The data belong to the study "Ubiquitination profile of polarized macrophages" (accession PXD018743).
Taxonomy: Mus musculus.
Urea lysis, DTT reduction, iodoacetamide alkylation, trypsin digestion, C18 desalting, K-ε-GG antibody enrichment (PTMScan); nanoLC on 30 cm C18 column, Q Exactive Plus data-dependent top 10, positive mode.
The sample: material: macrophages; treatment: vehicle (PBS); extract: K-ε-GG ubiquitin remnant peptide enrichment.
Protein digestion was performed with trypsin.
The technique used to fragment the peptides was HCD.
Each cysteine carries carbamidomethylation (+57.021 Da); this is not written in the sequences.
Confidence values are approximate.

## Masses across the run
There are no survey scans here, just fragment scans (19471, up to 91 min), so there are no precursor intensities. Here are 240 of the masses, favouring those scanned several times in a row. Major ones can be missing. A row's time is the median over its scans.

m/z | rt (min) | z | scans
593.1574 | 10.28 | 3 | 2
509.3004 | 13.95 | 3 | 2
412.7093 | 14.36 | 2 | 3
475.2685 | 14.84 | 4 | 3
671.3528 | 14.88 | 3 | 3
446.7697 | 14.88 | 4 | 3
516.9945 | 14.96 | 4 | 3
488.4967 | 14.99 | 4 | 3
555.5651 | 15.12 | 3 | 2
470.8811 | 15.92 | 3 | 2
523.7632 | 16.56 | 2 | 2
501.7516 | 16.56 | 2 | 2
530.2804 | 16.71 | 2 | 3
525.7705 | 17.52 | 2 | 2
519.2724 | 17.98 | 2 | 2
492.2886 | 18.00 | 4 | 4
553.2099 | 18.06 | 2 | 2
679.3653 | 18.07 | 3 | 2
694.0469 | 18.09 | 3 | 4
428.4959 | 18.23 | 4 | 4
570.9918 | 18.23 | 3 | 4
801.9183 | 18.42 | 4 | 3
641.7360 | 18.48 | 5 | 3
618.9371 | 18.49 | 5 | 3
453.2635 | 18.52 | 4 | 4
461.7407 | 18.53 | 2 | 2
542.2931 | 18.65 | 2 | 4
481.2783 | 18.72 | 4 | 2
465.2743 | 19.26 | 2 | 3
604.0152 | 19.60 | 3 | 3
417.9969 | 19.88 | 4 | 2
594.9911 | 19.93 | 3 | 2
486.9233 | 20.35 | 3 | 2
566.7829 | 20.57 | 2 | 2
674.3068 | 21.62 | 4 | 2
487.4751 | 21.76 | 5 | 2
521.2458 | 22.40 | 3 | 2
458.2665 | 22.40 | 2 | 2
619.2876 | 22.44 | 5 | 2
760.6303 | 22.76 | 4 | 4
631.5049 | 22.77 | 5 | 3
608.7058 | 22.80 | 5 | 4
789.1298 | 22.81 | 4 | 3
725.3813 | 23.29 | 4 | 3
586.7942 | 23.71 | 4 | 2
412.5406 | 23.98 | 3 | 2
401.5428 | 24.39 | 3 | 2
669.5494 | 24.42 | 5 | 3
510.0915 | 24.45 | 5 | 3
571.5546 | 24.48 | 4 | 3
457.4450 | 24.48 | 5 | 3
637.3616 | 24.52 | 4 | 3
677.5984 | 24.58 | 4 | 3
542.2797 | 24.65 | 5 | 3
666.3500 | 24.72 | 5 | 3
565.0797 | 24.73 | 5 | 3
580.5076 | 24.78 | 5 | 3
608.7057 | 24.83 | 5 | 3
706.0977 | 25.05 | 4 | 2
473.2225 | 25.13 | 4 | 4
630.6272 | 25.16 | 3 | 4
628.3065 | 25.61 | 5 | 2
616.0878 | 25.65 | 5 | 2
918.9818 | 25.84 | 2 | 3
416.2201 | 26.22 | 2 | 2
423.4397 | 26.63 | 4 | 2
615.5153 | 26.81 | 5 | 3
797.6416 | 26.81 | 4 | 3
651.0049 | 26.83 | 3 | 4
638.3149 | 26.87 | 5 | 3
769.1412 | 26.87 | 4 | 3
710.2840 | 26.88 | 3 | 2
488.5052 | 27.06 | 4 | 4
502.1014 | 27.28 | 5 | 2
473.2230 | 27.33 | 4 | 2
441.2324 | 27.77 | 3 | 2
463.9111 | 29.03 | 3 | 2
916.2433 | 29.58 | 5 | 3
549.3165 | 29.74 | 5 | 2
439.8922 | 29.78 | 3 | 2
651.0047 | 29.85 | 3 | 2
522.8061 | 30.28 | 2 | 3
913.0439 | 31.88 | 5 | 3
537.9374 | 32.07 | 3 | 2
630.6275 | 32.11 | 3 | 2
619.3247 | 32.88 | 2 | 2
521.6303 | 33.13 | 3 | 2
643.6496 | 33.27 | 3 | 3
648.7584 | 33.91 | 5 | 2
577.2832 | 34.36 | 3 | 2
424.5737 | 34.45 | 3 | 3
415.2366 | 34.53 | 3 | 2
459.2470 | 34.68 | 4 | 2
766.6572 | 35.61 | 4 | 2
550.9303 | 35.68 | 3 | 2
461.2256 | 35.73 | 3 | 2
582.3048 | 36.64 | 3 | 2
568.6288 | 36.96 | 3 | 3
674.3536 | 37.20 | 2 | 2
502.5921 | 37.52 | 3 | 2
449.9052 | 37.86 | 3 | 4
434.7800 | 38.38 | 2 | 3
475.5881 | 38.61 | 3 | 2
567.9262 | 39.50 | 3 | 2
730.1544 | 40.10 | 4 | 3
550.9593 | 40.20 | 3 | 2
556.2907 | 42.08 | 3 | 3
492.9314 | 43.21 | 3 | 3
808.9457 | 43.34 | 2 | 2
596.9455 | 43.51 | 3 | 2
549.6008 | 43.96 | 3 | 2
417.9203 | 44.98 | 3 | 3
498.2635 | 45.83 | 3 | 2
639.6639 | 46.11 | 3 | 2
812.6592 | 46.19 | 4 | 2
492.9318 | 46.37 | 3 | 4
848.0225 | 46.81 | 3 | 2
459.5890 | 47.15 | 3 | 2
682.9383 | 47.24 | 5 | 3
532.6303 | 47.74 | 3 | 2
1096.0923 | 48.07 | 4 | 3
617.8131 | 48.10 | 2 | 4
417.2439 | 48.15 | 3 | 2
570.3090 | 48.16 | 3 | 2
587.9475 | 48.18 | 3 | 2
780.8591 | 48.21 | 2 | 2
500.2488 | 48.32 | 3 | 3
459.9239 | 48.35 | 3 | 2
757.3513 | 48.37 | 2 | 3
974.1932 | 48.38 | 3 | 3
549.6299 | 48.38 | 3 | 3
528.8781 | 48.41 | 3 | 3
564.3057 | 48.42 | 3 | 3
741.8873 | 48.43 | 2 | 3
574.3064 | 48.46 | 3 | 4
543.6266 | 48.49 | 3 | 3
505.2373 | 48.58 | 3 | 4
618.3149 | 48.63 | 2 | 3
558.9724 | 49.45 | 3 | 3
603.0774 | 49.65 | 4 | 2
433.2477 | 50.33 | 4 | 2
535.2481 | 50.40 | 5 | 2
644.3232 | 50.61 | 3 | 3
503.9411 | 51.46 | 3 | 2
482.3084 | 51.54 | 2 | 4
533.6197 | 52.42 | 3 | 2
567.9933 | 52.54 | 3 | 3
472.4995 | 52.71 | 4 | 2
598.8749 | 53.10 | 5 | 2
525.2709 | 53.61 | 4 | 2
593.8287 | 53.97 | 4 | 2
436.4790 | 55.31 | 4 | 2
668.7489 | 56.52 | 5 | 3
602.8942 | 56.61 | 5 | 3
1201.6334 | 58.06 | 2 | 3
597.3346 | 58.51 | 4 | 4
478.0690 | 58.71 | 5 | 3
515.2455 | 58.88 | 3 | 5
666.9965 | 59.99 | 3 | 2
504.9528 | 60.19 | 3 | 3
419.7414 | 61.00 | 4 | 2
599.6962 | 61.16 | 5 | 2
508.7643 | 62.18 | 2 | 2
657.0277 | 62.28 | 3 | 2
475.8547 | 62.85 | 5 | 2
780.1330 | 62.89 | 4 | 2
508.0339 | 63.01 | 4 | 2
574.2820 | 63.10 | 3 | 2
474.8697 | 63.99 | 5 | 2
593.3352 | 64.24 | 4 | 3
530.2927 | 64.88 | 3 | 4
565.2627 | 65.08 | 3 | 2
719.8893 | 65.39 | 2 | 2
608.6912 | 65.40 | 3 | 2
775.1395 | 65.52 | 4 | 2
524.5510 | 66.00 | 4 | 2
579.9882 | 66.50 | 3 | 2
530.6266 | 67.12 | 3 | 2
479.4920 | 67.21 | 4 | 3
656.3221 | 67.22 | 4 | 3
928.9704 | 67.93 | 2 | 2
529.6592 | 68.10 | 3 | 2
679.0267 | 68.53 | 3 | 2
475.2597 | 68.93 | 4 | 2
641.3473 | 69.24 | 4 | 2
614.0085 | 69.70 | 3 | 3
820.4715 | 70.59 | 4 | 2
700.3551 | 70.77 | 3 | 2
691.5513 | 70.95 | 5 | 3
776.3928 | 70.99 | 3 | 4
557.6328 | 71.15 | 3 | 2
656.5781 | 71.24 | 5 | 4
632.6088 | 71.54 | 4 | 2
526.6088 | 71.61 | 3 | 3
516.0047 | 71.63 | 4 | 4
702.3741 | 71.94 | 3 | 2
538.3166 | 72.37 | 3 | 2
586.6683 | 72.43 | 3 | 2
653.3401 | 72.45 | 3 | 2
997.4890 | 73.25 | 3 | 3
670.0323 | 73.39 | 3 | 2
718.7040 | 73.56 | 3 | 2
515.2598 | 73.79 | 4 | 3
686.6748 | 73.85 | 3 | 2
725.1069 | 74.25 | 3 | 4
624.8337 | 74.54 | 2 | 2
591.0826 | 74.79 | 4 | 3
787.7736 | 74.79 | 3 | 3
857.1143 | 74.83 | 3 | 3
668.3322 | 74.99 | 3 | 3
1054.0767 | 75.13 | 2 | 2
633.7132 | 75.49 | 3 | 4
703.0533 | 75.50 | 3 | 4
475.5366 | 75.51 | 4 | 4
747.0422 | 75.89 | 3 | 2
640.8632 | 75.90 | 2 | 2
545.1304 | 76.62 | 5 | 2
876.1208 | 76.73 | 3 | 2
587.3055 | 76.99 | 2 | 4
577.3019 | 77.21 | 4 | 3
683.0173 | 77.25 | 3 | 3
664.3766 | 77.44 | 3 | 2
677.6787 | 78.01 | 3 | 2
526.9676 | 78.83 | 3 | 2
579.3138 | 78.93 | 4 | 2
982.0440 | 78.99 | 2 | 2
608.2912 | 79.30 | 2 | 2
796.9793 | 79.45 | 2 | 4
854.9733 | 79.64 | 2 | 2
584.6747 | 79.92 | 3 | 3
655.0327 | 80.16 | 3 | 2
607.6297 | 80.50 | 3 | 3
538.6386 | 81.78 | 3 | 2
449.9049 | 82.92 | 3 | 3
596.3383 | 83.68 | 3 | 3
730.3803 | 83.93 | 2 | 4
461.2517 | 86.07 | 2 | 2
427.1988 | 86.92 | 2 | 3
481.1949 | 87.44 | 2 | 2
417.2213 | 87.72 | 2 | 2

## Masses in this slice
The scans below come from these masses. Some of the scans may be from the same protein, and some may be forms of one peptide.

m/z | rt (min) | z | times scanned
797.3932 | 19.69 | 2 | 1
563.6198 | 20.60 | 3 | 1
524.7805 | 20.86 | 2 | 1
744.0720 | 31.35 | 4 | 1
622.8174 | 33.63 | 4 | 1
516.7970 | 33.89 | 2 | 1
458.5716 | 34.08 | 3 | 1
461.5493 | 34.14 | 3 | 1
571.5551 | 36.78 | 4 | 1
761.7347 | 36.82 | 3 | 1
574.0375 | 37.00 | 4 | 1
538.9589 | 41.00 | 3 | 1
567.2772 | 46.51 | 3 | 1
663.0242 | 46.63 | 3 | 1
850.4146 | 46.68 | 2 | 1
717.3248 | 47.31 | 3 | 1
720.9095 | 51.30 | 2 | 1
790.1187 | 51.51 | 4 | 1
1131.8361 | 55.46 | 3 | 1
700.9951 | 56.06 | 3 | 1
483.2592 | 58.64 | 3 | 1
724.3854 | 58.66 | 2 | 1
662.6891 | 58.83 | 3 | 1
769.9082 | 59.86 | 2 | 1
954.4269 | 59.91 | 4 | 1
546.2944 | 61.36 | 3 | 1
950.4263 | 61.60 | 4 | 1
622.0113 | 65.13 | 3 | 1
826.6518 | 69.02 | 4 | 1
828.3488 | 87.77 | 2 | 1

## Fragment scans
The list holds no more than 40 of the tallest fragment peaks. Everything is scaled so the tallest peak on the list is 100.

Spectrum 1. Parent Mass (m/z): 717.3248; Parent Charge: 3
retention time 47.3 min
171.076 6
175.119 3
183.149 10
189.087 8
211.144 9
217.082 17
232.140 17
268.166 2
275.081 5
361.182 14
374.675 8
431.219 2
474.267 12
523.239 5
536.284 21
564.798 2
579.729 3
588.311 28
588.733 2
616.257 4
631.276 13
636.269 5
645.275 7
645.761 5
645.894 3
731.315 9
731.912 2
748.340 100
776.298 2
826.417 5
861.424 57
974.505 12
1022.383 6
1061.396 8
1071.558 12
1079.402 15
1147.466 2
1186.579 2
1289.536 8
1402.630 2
What it could be:
- TDSCK(+114.04)GDSGGPLICNIEGR, probability 0.99
Annotated peaks: [(175.119, "y(1)"), (232.140, "y(2)"), (361.182, "y(3)"), (474.267, "y(4)"), (588.311, "y(5)"), (748.340, "y(6)"), (374.675, "y(6)++"), (861.424, "y(7)"), (431.219, "y(7)++"), (974.505, "y(8)"), (1071.558, "y(9)"), (536.284, "y(9)++"), (564.798, "y(10)++"), (217.082, "b(2)"), (1022.383, "b(9)"), (1079.402, "b(10)"), (588.733, "b(11)++"), (1289.536, "b(12)"), (645.275, "b(12)++"), (1402.630, "b(13)"), (731.315, "y(6)-NH3"), (1061.396, "b(10)-H2O"), (579.729, "b(11)-H2O++"), (636.269, "b(12)-H2O++"), (189.087, "a(2)"), (183.149, "internal PL-CO"), (211.144, "internal PL"), (268.166, "internal GPL"), (275.081, "internal CN")]

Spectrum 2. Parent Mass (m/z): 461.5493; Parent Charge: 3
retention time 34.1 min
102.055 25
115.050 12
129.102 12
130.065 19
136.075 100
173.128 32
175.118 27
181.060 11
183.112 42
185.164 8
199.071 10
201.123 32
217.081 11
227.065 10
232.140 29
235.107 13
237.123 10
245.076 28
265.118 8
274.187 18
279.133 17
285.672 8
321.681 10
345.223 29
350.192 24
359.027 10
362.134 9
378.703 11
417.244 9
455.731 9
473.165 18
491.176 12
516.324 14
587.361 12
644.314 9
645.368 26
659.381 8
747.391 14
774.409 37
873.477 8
What it could be:
- EVDEYCK(+114.04)IGR, probability 0.95
Annotated peaks: [(175.118, "y(1)"), (232.140, "y(2)"), (345.223, "y(3)"), (587.361, "y(4)"), (747.391, "y(5)"), (455.731, "y(6)++"), (285.672, "y(4)-NH3++"), (102.055, "a(1)"), (201.123, "a(2)"), (136.075, "Y immonium")]

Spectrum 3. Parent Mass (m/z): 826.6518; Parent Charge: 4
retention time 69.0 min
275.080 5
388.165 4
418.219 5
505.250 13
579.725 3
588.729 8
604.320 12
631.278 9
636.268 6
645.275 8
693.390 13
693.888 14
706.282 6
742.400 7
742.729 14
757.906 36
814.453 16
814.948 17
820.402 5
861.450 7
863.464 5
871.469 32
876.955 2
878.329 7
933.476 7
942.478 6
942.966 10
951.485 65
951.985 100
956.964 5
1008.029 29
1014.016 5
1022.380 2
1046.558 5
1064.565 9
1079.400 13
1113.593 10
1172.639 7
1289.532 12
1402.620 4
Compared with scan 1, the neutral mass is about 1153.63 Da heavier. Shared peaks include scan 1's b(9), b(10), b(11)++, b(12), b(12)++ and b(13). Moved by the same mass, divided by the ion's charge: that scan's y(6)++ to 951.485 (y(17)++ here), y(7)++ to 1008.029 (y(18)++ here).
What it could be:
- TDSCK(+114.04)GDSGGPLICNIEGRPTLSGIVSWGR, probability 0.99
Annotated peaks: [(418.219, "y(3)"), (505.250, "y(4)"), (604.320, "y(5)"), (861.450, "y(8)"), (1172.639, "y(11)"), (693.390, "y(13)++"), (757.906, "y(14)++"), (814.453, "y(15)++"), (871.469, "y(16)++"), (951.485, "y(17)++"), (1008.029, "y(18)++"), (1064.565, "y(19)++"), (742.400, "y(20)+++"), (706.282, "b(5)"), (878.329, "b(7)"), (1022.380, "b(9)"), (1079.400, "b(10)"), (588.729, "b(11)++"), (1289.532, "b(12)"), (645.275, "b(12)++"), (1402.620, "b(13)"), (942.478, "y(17)-H2O++"), (942.966, "y(17)-NH3++"), (579.725, "b(11)-H2O++"), (636.268, "b(12)-H2O++"), (275.080, "internal CN"), (388.165, "internal ICN"), (693.888, "y(13)++ isotope"), (742.729, "y(20)+++ isotope"), (814.948, "y(15)++ isotope"), (951.985, "y(17)++ isotope")]

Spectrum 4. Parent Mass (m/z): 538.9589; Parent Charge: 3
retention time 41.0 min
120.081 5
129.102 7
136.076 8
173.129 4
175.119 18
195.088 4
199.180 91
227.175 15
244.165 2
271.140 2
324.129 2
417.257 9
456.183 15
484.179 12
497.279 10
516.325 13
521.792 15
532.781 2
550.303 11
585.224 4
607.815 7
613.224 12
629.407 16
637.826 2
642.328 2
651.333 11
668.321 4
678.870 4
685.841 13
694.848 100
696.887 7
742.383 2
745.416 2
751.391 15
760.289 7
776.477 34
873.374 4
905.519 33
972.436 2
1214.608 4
What it could be:
- LISSDGHEFIVK(+114.04)R, probability 0.99
Annotated peaks: [(175.119, "y(1)"), (417.257, "y(2)"), (516.325, "y(3)"), (629.407, "y(4)"), (776.477, "y(5)"), (905.519, "y(6)"), (521.792, "y(7)++"), (550.303, "y(8)++"), (607.815, "y(9)++"), (651.333, "y(10)++"), (694.848, "y(11)++"), (751.391, "y(12)++"), (227.175, "b(2)"), (642.328, "y(10)-H2O++"), (685.841, "y(11)-H2O++"), (742.383, "y(12)-H2O++"), (199.180, "a(2)"), (195.088, "internal GH"), (324.129, "internal GHE"), (120.081, "F immonium")]

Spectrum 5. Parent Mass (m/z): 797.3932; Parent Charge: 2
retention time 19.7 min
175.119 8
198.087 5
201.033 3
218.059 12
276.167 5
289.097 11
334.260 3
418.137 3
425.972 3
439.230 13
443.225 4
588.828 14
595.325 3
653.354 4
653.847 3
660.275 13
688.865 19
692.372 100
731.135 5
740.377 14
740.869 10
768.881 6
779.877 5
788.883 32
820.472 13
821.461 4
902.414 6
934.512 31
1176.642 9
What it could be:
- GCAEK(+114.04)NKPGVYTR, probability 0.90
- GCAEKNK(+114.04)PGVYTR, probability 0.10
Localization is not certain.
Annotated peaks for the leading candidate: [(175.119, "y(1)"), (276.167, "y(2)"), (439.230, "y(3)"), (595.325, "y(5)"), (692.372, "y(6)"), (820.472, "y(7)"), (934.512, "y(8)"), (1176.642, "y(9)"), (588.828, "y(9)++"), (653.354, "y(10)++"), (688.865, "y(11)++"), (768.881, "y(12)++"), (218.059, "b(2)"), (289.097, "b(3)"), (418.137, "b(4)"), (660.275, "b(5)"), (902.414, "b(7)"), (788.883, "prec-NH3++"), (443.225, "internal AEK(+114.04)")]

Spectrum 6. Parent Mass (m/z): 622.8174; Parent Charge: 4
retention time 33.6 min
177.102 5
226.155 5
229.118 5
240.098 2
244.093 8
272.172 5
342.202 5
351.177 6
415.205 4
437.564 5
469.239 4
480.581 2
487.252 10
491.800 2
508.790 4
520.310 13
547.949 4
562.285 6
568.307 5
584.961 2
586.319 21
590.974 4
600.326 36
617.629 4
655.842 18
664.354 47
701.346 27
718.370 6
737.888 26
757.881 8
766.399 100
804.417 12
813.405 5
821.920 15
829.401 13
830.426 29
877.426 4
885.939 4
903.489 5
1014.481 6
What it could be:
- KPSSSVDQQGFQCGQK(+114.04)ALRPR, probability 0.99
Annotated peaks: [(272.172, "y(2)"), (491.800, "y(7)++"), (520.310, "y(8)++"), (600.326, "y(9)++"), (664.354, "y(10)++"), (737.888, "y(11)++"), (766.399, "y(12)++"), (830.426, "y(13)++"), (226.155, "b(2)"), (487.252, "b(5)"), (586.319, "b(6)"), (701.346, "b(7)"), (351.177, "b(7)++"), (829.401, "b(8)"), (415.205, "b(8)++"), (1014.481, "b(10)"), (655.842, "y(10)-NH3++"), (757.881, "y(12)-NH3++"), (821.920, "y(13)-NH3++"), (885.939, "y(14)-NH3++"), (469.239, "b(5)-H2O"), (568.307, "b(6)-H2O"), (244.093, "internal DQ")]

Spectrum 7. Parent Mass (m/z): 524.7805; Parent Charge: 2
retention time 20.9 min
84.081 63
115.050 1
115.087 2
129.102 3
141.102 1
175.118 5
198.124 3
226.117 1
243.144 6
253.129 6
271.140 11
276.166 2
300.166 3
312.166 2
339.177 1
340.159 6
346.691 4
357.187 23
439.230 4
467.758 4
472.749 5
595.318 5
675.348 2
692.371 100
Compared with scan 5, the neutral mass is about 545.23 Da lighter. The peaks in common include scan 5's y(1), y(2), y(3), y(5) and y(6). Shifted by that mass: scan 5's b(7) to 357.187 (b(2) here).
What it could be:
- NK(+114.04)PGVYTR, probability 0.99
Annotated peaks: [(175.118, "y(1)"), (276.166, "y(2)"), (439.230, "y(3)"), (595.318, "y(5)"), (692.371, "y(6)"), (346.691, "y(6)++"), (467.758, "y(7)++"), (357.187, "b(2)"), (675.348, "y(6)-NH3"), (339.177, "b(2)-H2O"), (340.159, "b(2)-NH3")]

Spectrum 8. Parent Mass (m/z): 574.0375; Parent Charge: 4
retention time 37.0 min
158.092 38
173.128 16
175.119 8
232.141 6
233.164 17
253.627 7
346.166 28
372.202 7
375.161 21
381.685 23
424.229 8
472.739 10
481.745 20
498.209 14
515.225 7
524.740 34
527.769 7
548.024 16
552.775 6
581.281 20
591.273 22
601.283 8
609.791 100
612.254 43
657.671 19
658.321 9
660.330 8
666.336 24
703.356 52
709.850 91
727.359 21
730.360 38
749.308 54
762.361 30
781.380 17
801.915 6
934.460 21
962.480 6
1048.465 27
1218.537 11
What it could be:
- NAHRPDAISLGLGK(+114.04)HNYCR, probability 0.99
Annotated peaks: [(175.119, "y(1)"), (498.209, "y(3)"), (612.254, "y(4)"), (749.308, "y(5)"), (375.161, "y(5)++"), (1048.465, "y(7)"), (524.740, "y(7)++"), (581.281, "y(8)++"), (609.791, "y(9)++"), (666.336, "y(10)++"), (709.850, "y(11)++"), (801.915, "y(13)++"), (657.671, "y(16)+++"), (703.356, "y(17)+++"), (527.769, "y(17)++++"), (346.166, "b(6)++"), (762.361, "b(7)"), (381.685, "b(7)++"), (962.480, "b(9)"), (481.745, "b(9)++"), (601.283, "y(9)-NH3++"), (472.739, "b(9)-H2O++"), (158.092, "a(2)")]

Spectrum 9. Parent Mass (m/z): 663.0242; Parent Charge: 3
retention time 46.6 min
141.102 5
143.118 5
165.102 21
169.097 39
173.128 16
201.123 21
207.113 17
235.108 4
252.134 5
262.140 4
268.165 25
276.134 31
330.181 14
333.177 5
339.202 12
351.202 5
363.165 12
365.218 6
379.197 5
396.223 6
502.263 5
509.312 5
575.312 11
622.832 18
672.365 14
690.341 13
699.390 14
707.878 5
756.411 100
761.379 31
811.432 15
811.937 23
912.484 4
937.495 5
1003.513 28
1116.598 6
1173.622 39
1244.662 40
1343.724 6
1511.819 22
What it could be: unassigned

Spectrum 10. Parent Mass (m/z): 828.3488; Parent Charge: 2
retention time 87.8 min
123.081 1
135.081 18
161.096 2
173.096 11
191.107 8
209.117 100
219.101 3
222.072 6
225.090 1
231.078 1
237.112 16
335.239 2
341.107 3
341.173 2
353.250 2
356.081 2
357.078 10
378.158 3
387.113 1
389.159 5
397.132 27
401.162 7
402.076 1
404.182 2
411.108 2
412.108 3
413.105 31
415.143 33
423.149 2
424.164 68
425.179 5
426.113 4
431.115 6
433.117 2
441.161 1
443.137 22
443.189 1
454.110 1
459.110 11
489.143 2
What it could be: no reliable match

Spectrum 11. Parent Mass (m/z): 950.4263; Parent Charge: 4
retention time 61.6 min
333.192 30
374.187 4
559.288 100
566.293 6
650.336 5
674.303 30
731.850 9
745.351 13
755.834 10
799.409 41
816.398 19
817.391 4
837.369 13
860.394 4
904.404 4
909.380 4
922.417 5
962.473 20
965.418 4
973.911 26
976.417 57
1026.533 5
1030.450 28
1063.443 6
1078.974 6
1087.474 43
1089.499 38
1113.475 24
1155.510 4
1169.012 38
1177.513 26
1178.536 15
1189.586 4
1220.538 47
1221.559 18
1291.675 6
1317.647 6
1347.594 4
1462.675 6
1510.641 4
What it could be:
- LVSHEQCMQPHYYGSEINYK(+114.04)MLCAADPEWK, probability 0.99
Annotated peaks: [(333.192, "y(2)"), (559.288, "y(4)"), (674.303, "y(5)"), (745.351, "y(6)"), (816.398, "y(7)"), (976.417, "y(8)"), (1089.499, "y(9)"), (1220.538, "y(10)"), (1462.675, "y(11)"), (731.850, "y(11)++"), (566.293, "b(5)"), (1113.475, "b(9)"), (1347.594, "b(11)"), (1510.641, "b(12)"), (755.834, "b(12)++"), (837.369, "b(13)++"), (909.380, "b(15)++"), (973.911, "b(16)++"), (1030.450, "b(17)++"), (1087.474, "b(18)++"), (1169.012, "b(19)++"), (860.394, "b(20)+++"), (1078.974, "b(18)-NH3++"), (374.187, "internal K(+114.04)M"), (650.336, "internal YK(+114.04)ML")]

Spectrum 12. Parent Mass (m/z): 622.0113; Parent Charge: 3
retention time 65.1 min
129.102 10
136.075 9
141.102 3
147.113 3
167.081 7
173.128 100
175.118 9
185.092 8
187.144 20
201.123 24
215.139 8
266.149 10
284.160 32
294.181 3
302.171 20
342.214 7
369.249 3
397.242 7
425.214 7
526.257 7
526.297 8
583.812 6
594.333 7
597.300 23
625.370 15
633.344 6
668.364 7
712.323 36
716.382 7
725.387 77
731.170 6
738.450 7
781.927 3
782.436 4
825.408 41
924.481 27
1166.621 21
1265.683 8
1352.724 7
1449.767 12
What it could be:
- SITLPSVK(+114.04)VLDATSYR, probability 0.99
Annotated peaks: [(175.118, "y(1)"), (425.214, "y(3)"), (526.257, "y(4)"), (597.300, "y(5)"), (712.323, "y(6)"), (825.408, "y(7)"), (924.481, "y(8)"), (1166.621, "y(9)"), (583.812, "y(9)++"), (1265.683, "y(10)"), (633.344, "y(10)++"), (1352.724, "y(11)"), (1449.767, "y(12)"), (725.387, "y(12)++"), (781.927, "y(13)++"), (201.123, "b(2)"), (302.171, "b(3)"), (716.382, "y(12)-H2O++"), (284.160, "b(3)-H2O"), (397.242, "b(4)-H2O"), (173.128, "a(2)"), (167.081, "internal PS-H2O"), (185.092, "internal PS"), (187.144, "internal IT-CO"), (215.139, "internal IT"), (342.214, "internal VK(+114.04)"), (526.297, "internal PSVK(+114.04)"), (625.370, "internal PSVK(+114.04)V"), (738.450, "internal PSVK(+114.04)VL"), (136.075, "Y immonium")]

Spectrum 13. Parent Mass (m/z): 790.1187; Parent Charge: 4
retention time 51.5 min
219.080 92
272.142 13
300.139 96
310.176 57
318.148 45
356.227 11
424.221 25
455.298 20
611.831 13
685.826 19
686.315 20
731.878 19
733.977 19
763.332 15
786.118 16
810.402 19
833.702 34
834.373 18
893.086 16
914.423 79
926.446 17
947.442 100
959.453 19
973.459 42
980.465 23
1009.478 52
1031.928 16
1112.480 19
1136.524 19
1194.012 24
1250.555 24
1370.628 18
What it could be:
- MSVVK(+114.04)LVSHEQCM(+15.99)QPHYYGSEINYK, probability 0.99
Annotated peaks: [(310.176, "y(2)"), (424.221, "y(3)"), (810.402, "y(7)"), (973.459, "y(8)"), (1136.524, "y(9)"), (1370.628, "y(11)"), (685.826, "y(11)++"), (1031.928, "y(16)++"), (733.977, "y(17)+++"), (833.702, "y(20)+++"), (914.423, "y(21)+++"), (947.442, "y(22)+++"), (980.465, "y(23)+++"), (1009.478, "y(24)+++"), (219.080, "b(2)"), (318.148, "b(3)"), (300.139, "b(3)-H2O"), (356.227, "internal K(+114.04)L"), (455.298, "internal VK(+114.04)L")]

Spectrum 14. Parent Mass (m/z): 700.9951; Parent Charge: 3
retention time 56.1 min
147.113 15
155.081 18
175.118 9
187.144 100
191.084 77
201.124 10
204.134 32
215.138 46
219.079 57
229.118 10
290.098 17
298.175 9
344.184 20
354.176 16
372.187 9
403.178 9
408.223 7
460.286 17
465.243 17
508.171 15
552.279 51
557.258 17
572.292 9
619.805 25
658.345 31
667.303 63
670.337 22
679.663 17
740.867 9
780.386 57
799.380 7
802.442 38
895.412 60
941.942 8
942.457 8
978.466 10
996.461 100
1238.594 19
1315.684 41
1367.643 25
What it could be:
- M(+15.99)ASSDLLEK(+114.04)TDLDSGGFGK, probability 0.99
Annotated peaks: [(147.113, "y(1)"), (204.134, "y(2)"), (408.223, "y(4)"), (465.243, "y(5)"), (552.279, "y(6)"), (667.303, "y(7)"), (780.386, "y(8)"), (895.412, "y(9)"), (996.461, "y(10)"), (1238.594, "y(11)"), (619.805, "y(11)++"), (1367.643, "y(12)"), (740.867, "y(13)++"), (941.942, "y(17)++"), (219.079, "b(2)"), (508.171, "b(5)"), (155.081, "b(2)-CH4SO"), (557.258, "b(6)-CH4SO"), (670.337, "b(7)-CH4SO"), (799.380, "b(8)-CH4SO"), (191.084, "a(2)"), (679.663, "prec-CH4SO+++"), (201.124, "internal DL-CO"), (229.118, "internal DL"), (290.098, "internal SSD"), (354.176, "internal EK(+114.04)-H2O"), (372.187, "internal EK(+114.04)"), (403.178, "internal SSDL")]

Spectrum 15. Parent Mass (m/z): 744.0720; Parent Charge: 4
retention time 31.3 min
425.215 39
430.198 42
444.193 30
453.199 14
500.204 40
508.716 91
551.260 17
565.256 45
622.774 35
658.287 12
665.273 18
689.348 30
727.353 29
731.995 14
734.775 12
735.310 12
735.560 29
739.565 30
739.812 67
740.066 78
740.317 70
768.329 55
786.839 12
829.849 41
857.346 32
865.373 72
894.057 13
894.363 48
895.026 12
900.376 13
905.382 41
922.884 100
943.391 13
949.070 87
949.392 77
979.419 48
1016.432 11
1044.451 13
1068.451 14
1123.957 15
What it could be:
- KFQGEHCEIDASK(+114.04)TCYHGNGDSYR, probability 0.99
Annotated peaks: [(425.215, "y(3)"), (768.329, "y(7)"), (905.382, "y(8)"), (453.199, "y(8)++"), (1068.451, "y(9)"), (665.273, "y(11)++"), (829.849, "y(13)++"), (865.373, "y(14)++"), (922.884, "y(15)++"), (979.419, "y(16)++"), (1123.957, "y(18)++"), (857.346, "y(21)+++"), (949.070, "y(23)+++"), (727.353, "b(6)"), (444.193, "b(7)++"), (1016.432, "b(8)"), (508.716, "b(8)++"), (565.256, "b(9)++"), (622.774, "b(10)++"), (658.287, "b(11)++"), (500.204, "b(8)-NH3++"), (739.565, "prec-H2O++++"), (739.812, "prec-NH3++++"), (740.066, "prec-NH3++++ isotope"), (740.317, "prec-NH3++++ 2nd isotope")]

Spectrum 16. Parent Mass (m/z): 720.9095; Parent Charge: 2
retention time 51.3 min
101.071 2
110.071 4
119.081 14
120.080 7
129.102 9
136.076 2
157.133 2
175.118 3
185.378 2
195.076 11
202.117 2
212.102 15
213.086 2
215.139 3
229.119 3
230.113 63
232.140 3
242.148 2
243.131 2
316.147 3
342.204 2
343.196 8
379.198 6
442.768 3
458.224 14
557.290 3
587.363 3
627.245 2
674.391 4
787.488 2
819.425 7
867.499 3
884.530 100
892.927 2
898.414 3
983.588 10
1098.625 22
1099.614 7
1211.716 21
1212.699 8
What it could be:
- TQIDVPLSLK(+114.04)GR, probability 0.99
Annotated peaks: [(175.118, "y(1)"), (232.140, "y(2)"), (587.363, "y(4)"), (674.391, "y(5)"), (787.488, "y(6)"), (884.530, "y(7)"), (442.768, "y(7)++"), (983.588, "y(8)"), (1098.625, "y(9)"), (1211.716, "y(10)"), (230.113, "b(2)"), (343.196, "b(3)"), (458.224, "b(4)"), (557.290, "b(5)"), (867.499, "y(7)-NH3"), (212.102, "b(2)-H2O"), (213.086, "b(2)-NH3"), (202.117, "a(2)"), (229.119, "internal ID"), (242.148, "internal QI"), (101.071, "Q immonium")]

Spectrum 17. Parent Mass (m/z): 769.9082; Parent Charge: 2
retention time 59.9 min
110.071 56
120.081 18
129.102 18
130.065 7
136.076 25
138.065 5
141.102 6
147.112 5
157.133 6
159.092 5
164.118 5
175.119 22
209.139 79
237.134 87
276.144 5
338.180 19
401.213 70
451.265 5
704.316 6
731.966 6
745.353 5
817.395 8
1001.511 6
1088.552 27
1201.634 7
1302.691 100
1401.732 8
What it could be:
- HVTLSALLSTDPER, probability 0.90
Annotated peaks: [(175.119, "y(1)"), (401.213, "y(3)"), (704.316, "y(6)"), (817.395, "y(7)"), (1001.511, "y(9)"), (1088.552, "y(10)"), (1201.634, "y(11)"), (1302.691, "y(12)"), (1401.732, "y(13)"), (237.134, "b(2)"), (338.180, "b(3)"), (451.265, "b(4)"), (209.139, "a(2)"), (110.071, "H immonium")]

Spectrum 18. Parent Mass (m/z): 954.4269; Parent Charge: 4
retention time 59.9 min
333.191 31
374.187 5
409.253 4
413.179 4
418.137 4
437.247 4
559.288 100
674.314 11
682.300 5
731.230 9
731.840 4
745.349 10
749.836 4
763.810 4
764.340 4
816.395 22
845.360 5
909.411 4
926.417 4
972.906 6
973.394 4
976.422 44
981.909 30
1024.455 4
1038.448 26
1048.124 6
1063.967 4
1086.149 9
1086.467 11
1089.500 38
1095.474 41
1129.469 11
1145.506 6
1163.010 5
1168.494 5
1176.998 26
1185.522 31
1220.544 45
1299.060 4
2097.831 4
Compared with scan 11, the neutral mass is about 16.00 Da heavier. Shared peaks include that scan's y(4), y(5), y(6), y(7), y(8), y(9), y(10) and y(11)++. Moved by the same mass, divided by the ion's charge: that scan's b(9) to 1129.469, b(13)++ to 845.360, b(16)++ to 981.909, b(17)++ to 1038.448, b(18)++ to 1095.474.
What it could be:
- LVSHEQCM(+15.99)QPHYYGSEINYK(+114.04)MLCAADPEWK, probability 0.99
Annotated peaks: [(333.191, "y(2)"), (559.288, "y(4)"), (674.314, "y(5)"), (745.349, "y(6)"), (816.395, "y(7)"), (976.422, "y(8)"), (1089.500, "y(9)"), (1220.544, "y(10)"), (731.840, "y(11)++"), (437.247, "b(4)"), (1129.469, "b(9)"), (682.300, "b(11)++"), (845.360, "b(13)++"), (981.909, "b(16)++"), (1038.448, "b(17)++"), (1095.474, "b(18)++"), (1176.998, "b(19)++"), (909.411, "b(21)+++"), (1086.149, "b(26)+++"), (972.906, "b(16)-H2O++"), (973.394, "b(16)-NH3++"), (1086.467, "b(18)-H2O++"), (1168.494, "b(19)-NH3++"), (409.253, "a(4)"), (374.187, "internal K(+114.04)M"), (413.179, "internal PEW"), (418.137, "internal EQC")]

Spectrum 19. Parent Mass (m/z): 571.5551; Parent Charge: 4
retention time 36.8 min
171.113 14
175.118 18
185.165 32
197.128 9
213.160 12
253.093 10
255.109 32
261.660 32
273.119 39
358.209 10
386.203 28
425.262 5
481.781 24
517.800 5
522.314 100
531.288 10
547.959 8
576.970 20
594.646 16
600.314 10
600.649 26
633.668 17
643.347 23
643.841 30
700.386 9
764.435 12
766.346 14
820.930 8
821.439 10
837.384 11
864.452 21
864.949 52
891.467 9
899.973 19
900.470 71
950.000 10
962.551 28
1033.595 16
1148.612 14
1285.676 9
What it could be:
- GSQLVASNQLHDAPTK(+114.04)PHIR, probability 0.99
Annotated peaks: [(175.118, "y(1)"), (425.262, "y(3)"), (522.314, "y(4)"), (261.660, "y(4)++"), (962.551, "y(7)"), (481.781, "y(7)++"), (1033.595, "y(8)"), (1148.612, "y(9)"), (1285.676, "y(10)"), (820.930, "y(13)++"), (864.452, "y(14)++"), (899.973, "y(15)++"), (600.314, "y(15)+++"), (273.119, "b(3)"), (386.203, "b(4)"), (643.347, "b(7)"), (891.467, "y(15)-NH3++"), (255.109, "b(3)-H2O"), (358.209, "a(4)"), (171.113, "internal VA"), (185.165, "internal LV-CO"), (213.160, "internal LV"), (253.093, "internal HD")]

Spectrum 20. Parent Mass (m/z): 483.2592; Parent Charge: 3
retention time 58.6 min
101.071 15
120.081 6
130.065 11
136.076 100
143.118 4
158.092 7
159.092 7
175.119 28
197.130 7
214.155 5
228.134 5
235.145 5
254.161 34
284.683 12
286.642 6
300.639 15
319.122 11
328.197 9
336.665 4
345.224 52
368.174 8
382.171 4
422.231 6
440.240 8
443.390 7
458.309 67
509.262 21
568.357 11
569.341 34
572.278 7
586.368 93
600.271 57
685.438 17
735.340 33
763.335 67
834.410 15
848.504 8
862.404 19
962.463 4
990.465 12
What it could be:
- RPWCYVQIGLR, probability 0.99
Annotated peaks: [(175.119, "y(1)"), (345.224, "y(3)"), (458.309, "y(4)"), (586.368, "y(5)"), (685.438, "y(6)"), (848.504, "y(7)"), (254.161, "b(2)"), (440.240, "b(3)"), (600.271, "b(4)"), (300.639, "b(4)++"), (763.335, "b(5)"), (382.171, "b(5)++"), (862.404, "b(6)"), (990.465, "b(7)"), (158.092, "y(1)-NH3"), (328.197, "y(3)-NH3"), (569.341, "y(5)-NH3"), (422.231, "b(3)-H2O"), (572.278, "b(9)-NH3++"), (735.340, "a(5)"), (834.410, "a(6)"), (962.463, "a(7)"), (228.134, "internal VQ"), (101.071, "Q immonium"), (136.076, "Y immonium"), (159.092, "W immonium")]

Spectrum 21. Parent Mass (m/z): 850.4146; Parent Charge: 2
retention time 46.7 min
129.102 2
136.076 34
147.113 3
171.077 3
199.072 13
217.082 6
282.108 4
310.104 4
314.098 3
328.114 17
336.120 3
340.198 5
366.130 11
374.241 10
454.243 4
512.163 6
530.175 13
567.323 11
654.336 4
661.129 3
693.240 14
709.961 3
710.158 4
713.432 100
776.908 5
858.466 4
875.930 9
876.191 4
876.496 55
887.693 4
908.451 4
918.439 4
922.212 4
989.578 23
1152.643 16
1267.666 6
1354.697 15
What it could be:
- ESESDYLYPK(+114.04)NLK, probability 0.99
Annotated peaks: [(147.113, "y(1)"), (374.241, "y(3)"), (713.432, "y(5)"), (876.496, "y(6)"), (989.578, "y(7)"), (1152.643, "y(8)"), (1267.666, "y(9)"), (1354.697, "y(10)"), (217.082, "b(2)"), (129.102, "y(1)-H2O"), (199.072, "b(2)-H2O"), (328.114, "b(3)-H2O"), (530.175, "b(5)-H2O"), (693.240, "b(6)-H2O"), (340.198, "internal PK(+114.04)"), (366.130, "internal SDY"), (454.243, "internal PK(+114.04)N"), (567.323, "internal PK(+114.04)NL"), (136.076, "Y immonium")]

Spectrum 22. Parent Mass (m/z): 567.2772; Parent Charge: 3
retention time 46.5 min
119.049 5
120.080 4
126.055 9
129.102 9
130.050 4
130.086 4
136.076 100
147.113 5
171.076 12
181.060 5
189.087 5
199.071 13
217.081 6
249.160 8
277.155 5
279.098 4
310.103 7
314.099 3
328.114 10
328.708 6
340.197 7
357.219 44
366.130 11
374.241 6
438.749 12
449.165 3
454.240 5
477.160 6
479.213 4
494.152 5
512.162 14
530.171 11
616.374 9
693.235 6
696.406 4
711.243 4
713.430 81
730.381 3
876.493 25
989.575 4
The same neutral mass as scan 21, in a different charge state and at about the same time. Recurring here: that scan's b(2), y(1), y(3), y(5), y(6) and y(7).
What it could be:
- ESESDYLYPK(+114.04)NLK, probability 0.99
Annotated peaks: [(147.113, "y(1)"), (374.241, "y(3)"), (616.374, "y(4)"), (713.430, "y(5)"), (357.219, "y(5)++"), (876.493, "y(6)"), (438.749, "y(6)++"), (989.575, "y(7)"), (217.081, "b(2)"), (711.243, "b(6)"), (129.102, "y(1)-H2O"), (130.086, "y(1)-NH3"), (696.406, "y(5)-NH3"), (199.071, "b(2)-H2O"), (328.114, "b(3)-H2O"), (530.171, "b(5)-H2O"), (693.235, "b(6)-H2O"), (189.087, "a(2)"), (249.160, "internal YL-CO"), (277.155, "internal YL"), (279.098, "internal DY"), (340.197, "internal PK(+114.04)"), (366.130, "internal SDY"), (454.240, "internal PK(+114.04)N"), (479.213, "internal SDYL"), (136.076, "Y immonium")]

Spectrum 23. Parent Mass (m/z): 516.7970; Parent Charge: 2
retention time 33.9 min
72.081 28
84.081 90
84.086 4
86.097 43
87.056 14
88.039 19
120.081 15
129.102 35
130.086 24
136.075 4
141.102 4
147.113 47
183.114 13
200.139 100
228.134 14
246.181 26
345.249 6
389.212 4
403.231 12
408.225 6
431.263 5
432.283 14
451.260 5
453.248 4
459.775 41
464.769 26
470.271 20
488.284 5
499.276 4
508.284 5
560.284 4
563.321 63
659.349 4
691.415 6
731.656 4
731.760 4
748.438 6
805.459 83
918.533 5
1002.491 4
What it could be:
- NLK(+114.04)MSVVK, probability 0.99
Annotated peaks: [(147.113, "y(1)"), (246.181, "y(2)"), (345.249, "y(3)"), (432.283, "y(4)"), (563.321, "y(5)"), (805.459, "y(6)"), (403.231, "y(6)++"), (459.775, "y(7)++"), (228.134, "b(2)"), (470.271, "b(3)"), (129.102, "y(1)-H2O"), (130.086, "y(1)-NH3"), (451.260, "y(7)-NH3++"), (453.248, "b(3)-NH3"), (87.056, "a(1)"), (200.139, "a(2)"), (508.284, "prec-NH3++"), (560.284, "internal K(+114.04)MSV"), (72.081, "V immonium"), (84.081, "K-NH3 immonium"), (86.097, "L/I immonium")]

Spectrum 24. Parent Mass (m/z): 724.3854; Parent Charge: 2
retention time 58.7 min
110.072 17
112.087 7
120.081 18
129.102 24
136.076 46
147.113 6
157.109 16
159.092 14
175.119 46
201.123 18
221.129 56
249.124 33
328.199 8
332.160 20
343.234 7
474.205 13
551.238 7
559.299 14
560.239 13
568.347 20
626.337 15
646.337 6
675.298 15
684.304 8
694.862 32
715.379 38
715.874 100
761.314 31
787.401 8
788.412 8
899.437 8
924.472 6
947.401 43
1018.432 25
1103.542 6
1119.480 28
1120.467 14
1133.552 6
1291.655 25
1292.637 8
What it could be:
- RPWCYVQIGLR, probability 0.90
Annotated peaks: [(175.119, "y(1)"), (1291.655, "y(10)"), (646.337, "y(10)++"), (1103.542, "b(8)"), (157.109, "y(1)-H2O"), (328.199, "y(3)-NH3"), (715.379, "prec-H2O++"), (715.874, "prec-NH3++"), (112.087, "R-NH3 immonium"), (136.076, "Y immonium"), (159.092, "W immonium")]

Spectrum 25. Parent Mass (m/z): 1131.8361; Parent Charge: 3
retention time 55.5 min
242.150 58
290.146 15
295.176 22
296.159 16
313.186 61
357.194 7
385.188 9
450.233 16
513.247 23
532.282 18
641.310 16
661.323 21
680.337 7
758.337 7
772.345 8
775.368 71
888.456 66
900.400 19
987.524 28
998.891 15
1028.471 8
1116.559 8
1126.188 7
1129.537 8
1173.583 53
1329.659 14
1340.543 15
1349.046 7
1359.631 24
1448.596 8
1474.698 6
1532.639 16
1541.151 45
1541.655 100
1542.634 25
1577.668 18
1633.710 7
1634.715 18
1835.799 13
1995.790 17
What it could be:
- QLAPGMVQQMQSVCSDCNGEGEVINEK(+114.04)DR, probability 0.99
Annotated peaks: [(290.146, "y(2)"), (532.282, "y(3)"), (661.323, "y(4)"), (775.368, "y(5)"), (888.456, "y(6)"), (987.524, "y(7)"), (1116.559, "y(8)"), (1173.583, "y(9)"), (1359.631, "y(11)"), (680.337, "y(11)++"), (1633.710, "y(13)"), (1835.799, "y(15)"), (1995.790, "y(16)"), (1349.046, "y(22)++"), (1541.151, "y(26)++"), (242.150, "b(2)"), (313.186, "b(3)"), (758.337, "y(5)-NH3"), (1340.543, "y(22)-NH3++"), (1532.639, "y(26)-NH3++"), (295.176, "b(3)-H2O"), (296.159, "b(3)-NH3"), (450.233, "b(5)-NH3"), (385.188, "internal PGMV"), (513.247, "internal PGMVQ"), (641.310, "internal PGMVQQ"), (1541.655, "y(26)++ isotope")]

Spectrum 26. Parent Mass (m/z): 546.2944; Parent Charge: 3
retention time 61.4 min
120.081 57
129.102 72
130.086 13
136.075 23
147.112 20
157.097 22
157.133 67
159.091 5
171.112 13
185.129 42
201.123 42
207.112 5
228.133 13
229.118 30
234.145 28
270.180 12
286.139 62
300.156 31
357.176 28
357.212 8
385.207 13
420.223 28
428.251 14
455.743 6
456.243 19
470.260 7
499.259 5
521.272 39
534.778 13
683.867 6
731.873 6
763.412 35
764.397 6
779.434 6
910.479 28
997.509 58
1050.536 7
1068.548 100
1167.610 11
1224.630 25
What it could be:
- IADLGVASFK(+114.04)TWSK, probability 0.99
Annotated peaks: [(147.112, "y(1)"), (234.145, "y(2)"), (420.223, "y(3)"), (521.272, "y(4)"), (763.412, "y(5)"), (910.479, "y(6)"), (455.743, "y(6)++"), (997.509, "y(7)"), (499.259, "y(7)++"), (1068.548, "y(8)"), (534.778, "y(8)++"), (1167.610, "y(9)"), (1224.630, "y(10)"), (185.129, "b(2)"), (300.156, "b(3)"), (470.260, "b(5)"), (129.102, "y(1)-H2O"), (130.086, "y(1)-NH3"), (1050.536, "y(8)-H2O"), (157.133, "a(2)"), (157.097, "internal GV"), (171.112, "internal LG"), (201.123, "internal DL-CO"), (228.133, "internal GVA"), (229.118, "internal DL"), (270.180, "internal LGV"), (286.139, "internal DLG"), (357.176, "internal ADLG"), (385.207, "internal DLGV"), (120.081, "F immonium"), (159.091, "W immonium")]

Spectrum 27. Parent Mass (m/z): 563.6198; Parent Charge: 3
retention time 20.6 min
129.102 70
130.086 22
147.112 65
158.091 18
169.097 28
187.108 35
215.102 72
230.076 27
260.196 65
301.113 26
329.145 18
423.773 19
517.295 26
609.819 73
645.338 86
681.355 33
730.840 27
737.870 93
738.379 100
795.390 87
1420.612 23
What it could be:
- VDNAASEK(+114.04)NKEELK, probability 0.55
- VDNAASEKNK(+114.04)EELK, probability 0.45
Localization is not certain.
Annotated peaks for the leading candidate: [(147.112, "y(1)"), (260.196, "y(2)"), (609.819, "y(9)++"), (645.338, "y(10)++"), (737.870, "y(12)++"), (795.390, "y(13)++"), (215.102, "b(2)"), (329.145, "b(3)"), (129.102, "y(1)-H2O"), (130.086, "y(1)-NH3"), (187.108, "a(2)"), (230.076, "internal DN"), (301.113, "internal DNA")]

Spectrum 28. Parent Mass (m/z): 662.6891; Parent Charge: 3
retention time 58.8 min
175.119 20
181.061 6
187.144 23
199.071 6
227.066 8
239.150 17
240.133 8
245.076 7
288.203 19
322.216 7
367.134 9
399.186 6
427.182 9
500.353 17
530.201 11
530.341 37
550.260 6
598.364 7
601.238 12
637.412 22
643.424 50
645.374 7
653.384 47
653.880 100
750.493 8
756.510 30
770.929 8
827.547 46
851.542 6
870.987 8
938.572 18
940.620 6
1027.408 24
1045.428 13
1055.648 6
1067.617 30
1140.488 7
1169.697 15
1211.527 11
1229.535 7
What it could be:
- EDSLAYHNDIALLK(+114.04)IR isolated at M+1, probability 0.99
Annotated peaks: [(175.119, "y(1)"), (288.203, "y(2)"), (530.341, "y(3)"), (643.424, "y(4)"), (322.216, "y(4)++"), (756.510, "y(5)"), (827.547, "y(6)"), (940.620, "y(7)"), (1055.648, "y(8)"), (1169.697, "y(9)"), (653.880, "y(10)++"), (770.929, "y(12)++"), (870.987, "y(14)++"), (245.076, "b(2)"), (1045.428, "b(9)"), (1229.535, "b(11)"), (645.374, "y(10)-NH3++"), (227.066, "b(2)-H2O"), (427.182, "b(4)-H2O"), (1027.408, "b(9)-H2O"), (1140.488, "b(10)-H2O"), (1211.527, "b(11)-H2O"), (367.134, "internal HND"), (530.201, "internal YHND")]

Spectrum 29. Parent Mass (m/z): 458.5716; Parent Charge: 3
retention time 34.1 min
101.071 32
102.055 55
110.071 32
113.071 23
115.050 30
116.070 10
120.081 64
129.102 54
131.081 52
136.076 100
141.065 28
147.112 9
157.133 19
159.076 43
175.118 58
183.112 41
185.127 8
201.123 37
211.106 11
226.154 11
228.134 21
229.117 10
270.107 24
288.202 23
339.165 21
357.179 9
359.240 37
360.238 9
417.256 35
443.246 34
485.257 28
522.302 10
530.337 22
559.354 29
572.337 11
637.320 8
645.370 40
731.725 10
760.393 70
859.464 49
What it could be:
- GTEVQVDDIK(+114.04)R, probability 0.99
Annotated peaks: [(175.118, "y(1)"), (417.256, "y(2)"), (530.337, "y(3)"), (645.370, "y(4)"), (760.393, "y(5)"), (859.464, "y(6)"), (159.076, "b(2)"), (485.257, "y(7)-H2O++"), (141.065, "b(2)-H2O"), (270.107, "b(3)-H2O"), (131.081, "a(2)"), (339.165, "internal EVQ-H2O"), (357.179, "internal EVQ"), (101.071, "Q immonium"), (102.055, "E immonium")]

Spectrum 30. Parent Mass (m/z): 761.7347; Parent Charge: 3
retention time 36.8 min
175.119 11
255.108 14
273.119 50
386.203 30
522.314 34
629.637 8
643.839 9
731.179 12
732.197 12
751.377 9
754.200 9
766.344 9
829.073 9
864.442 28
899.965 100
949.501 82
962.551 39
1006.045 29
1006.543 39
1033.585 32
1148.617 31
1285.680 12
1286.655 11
The same neutral mass as scan 19, in a different charge state and at about the same time. Shared peaks include that scan's y(1), y(4), y(7), y(8), y(9), y(10), y(14)++ and y(15)++.
What it could be:
- GSQLVASNQLHDAPTK(+114.04)PHIR, probability 0.99
Annotated peaks: [(175.119, "y(1)"), (522.314, "y(4)"), (962.551, "y(7)"), (1033.585, "y(8)"), (1148.617, "y(9)"), (1285.680, "y(10)"), (864.442, "y(14)++"), (899.965, "y(15)++"), (949.501, "y(16)++"), (1006.045, "y(17)++"), (273.119, "b(3)"), (386.203, "b(4)"), (255.108, "b(3)-H2O"), (751.377, "b(15)-H2O++"), (1006.543, "y(17)++ isotope")]

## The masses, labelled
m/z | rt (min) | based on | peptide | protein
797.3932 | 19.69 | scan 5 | GCAEK(+114.04)NKPGVYTR (site uncertain) | Plau
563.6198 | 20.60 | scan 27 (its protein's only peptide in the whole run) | VDNAASEK(+114.04)NKEELK (site uncertain) | Cstf2 (or a close relative) (rests on one peptide)
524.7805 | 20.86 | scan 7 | NK(+114.04)PGVYTR | Plau (or a close relative)
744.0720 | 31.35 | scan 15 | KFQGEHCEIDASK(+114.04)TCYHGNGDSYR | Plau
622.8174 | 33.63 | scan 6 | KPSSSVDQQGFQCGQK(+114.04)ALRPR | Plau
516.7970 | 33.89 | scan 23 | NLK(+114.04)MSVVK | Plau
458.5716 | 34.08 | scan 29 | GTEVQVDDIK(+114.04)R | Ruvbl2
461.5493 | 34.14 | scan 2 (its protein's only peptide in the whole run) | EVDEYCK(+114.04)IGR | Sord (rests on one peptide)
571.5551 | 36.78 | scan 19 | GSQLVASNQLHDAPTK(+114.04)PHIR | Siglec1
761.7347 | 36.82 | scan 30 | GSQLVASNQLHDAPTK(+114.04)PHIR | Siglec1
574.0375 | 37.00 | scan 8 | NAHRPDAISLGLGK(+114.04)HNYCR | Plau
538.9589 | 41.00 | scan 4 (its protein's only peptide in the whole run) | LISSDGHEFIVK(+114.04)R | Eloc (rests on one peptide)
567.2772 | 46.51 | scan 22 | ESESDYLYPK(+114.04)NLK | Plau
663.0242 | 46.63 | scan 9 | unknown | -
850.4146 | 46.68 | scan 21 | ESESDYLYPK(+114.04)NLK | Plau
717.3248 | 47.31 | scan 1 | TDSCK(+114.04)GDSGGPLICNIEGR | Plau
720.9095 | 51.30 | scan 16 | TQIDVPLSLK(+114.04)GR | Ripk1
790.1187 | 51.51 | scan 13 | MSVVK(+114.04)LVSHEQCM(+15.99)QPHYYGSEINYK | Plau
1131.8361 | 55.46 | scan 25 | QLAPGMVQQMQSVCSDCNGEGEVINEK(+114.04)DR | Dnaja2
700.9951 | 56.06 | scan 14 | M(+15.99)ASSDLLEK(+114.04)TDLDSGGFGK | Ripk1
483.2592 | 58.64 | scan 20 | RPWCYVQIGLR | Plau
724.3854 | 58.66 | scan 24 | RPWCYVQIGLR | Plau
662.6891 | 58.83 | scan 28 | EDSLAYHNDIALLK(+114.04)IR isolated at M+1 | Plau
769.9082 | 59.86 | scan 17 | HVTLSALLSTDPER | Siglec1
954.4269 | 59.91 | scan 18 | LVSHEQCM(+15.99)QPHYYGSEINYK(+114.04)MLCAADPEWK | Plau
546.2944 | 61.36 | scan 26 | IADLGVASFK(+114.04)TWSK | Ripk1
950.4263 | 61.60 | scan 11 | LVSHEQCMQPHYYGSEINYK(+114.04)MLCAADPEWK | Plau
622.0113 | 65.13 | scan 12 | SITLPSVK(+114.04)VLDATSYR | Siglec1
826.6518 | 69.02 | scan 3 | TDSCK(+114.04)GDSGGPLICNIEGRPTLSGIVSWGR | Plau
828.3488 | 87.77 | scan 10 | unknown | -

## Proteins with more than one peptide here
- Scans 1, 3, 5, 6, 7, 8, 11, 13, 15, 18, 20, 21, 22, 23, 24 and 28: 13 peptides of Urokinase-type plasminogen activator (Plau, P06869). These scans cover residues 57-80, 106-124, 131-141, 157-177, 269-284 and 323-413 of its 433 residues. 1 of the peptides could also come from a close relative.
- Scans 12, 17, 19 and 30: 3 peptides of Sialoadhesin (Siglec1, Q62230). These scans cover residues 982-995, 1129-1144 and 1567-1586 of its 1695 residues.
- Scans 14, 16 and 26: 3 peptides of Receptor-interacting serine/threonine-protein kinase 1 (Ripk1, Q60855). These scans cover residues 12-30, 106-117 and 154-167 of its 656 residues.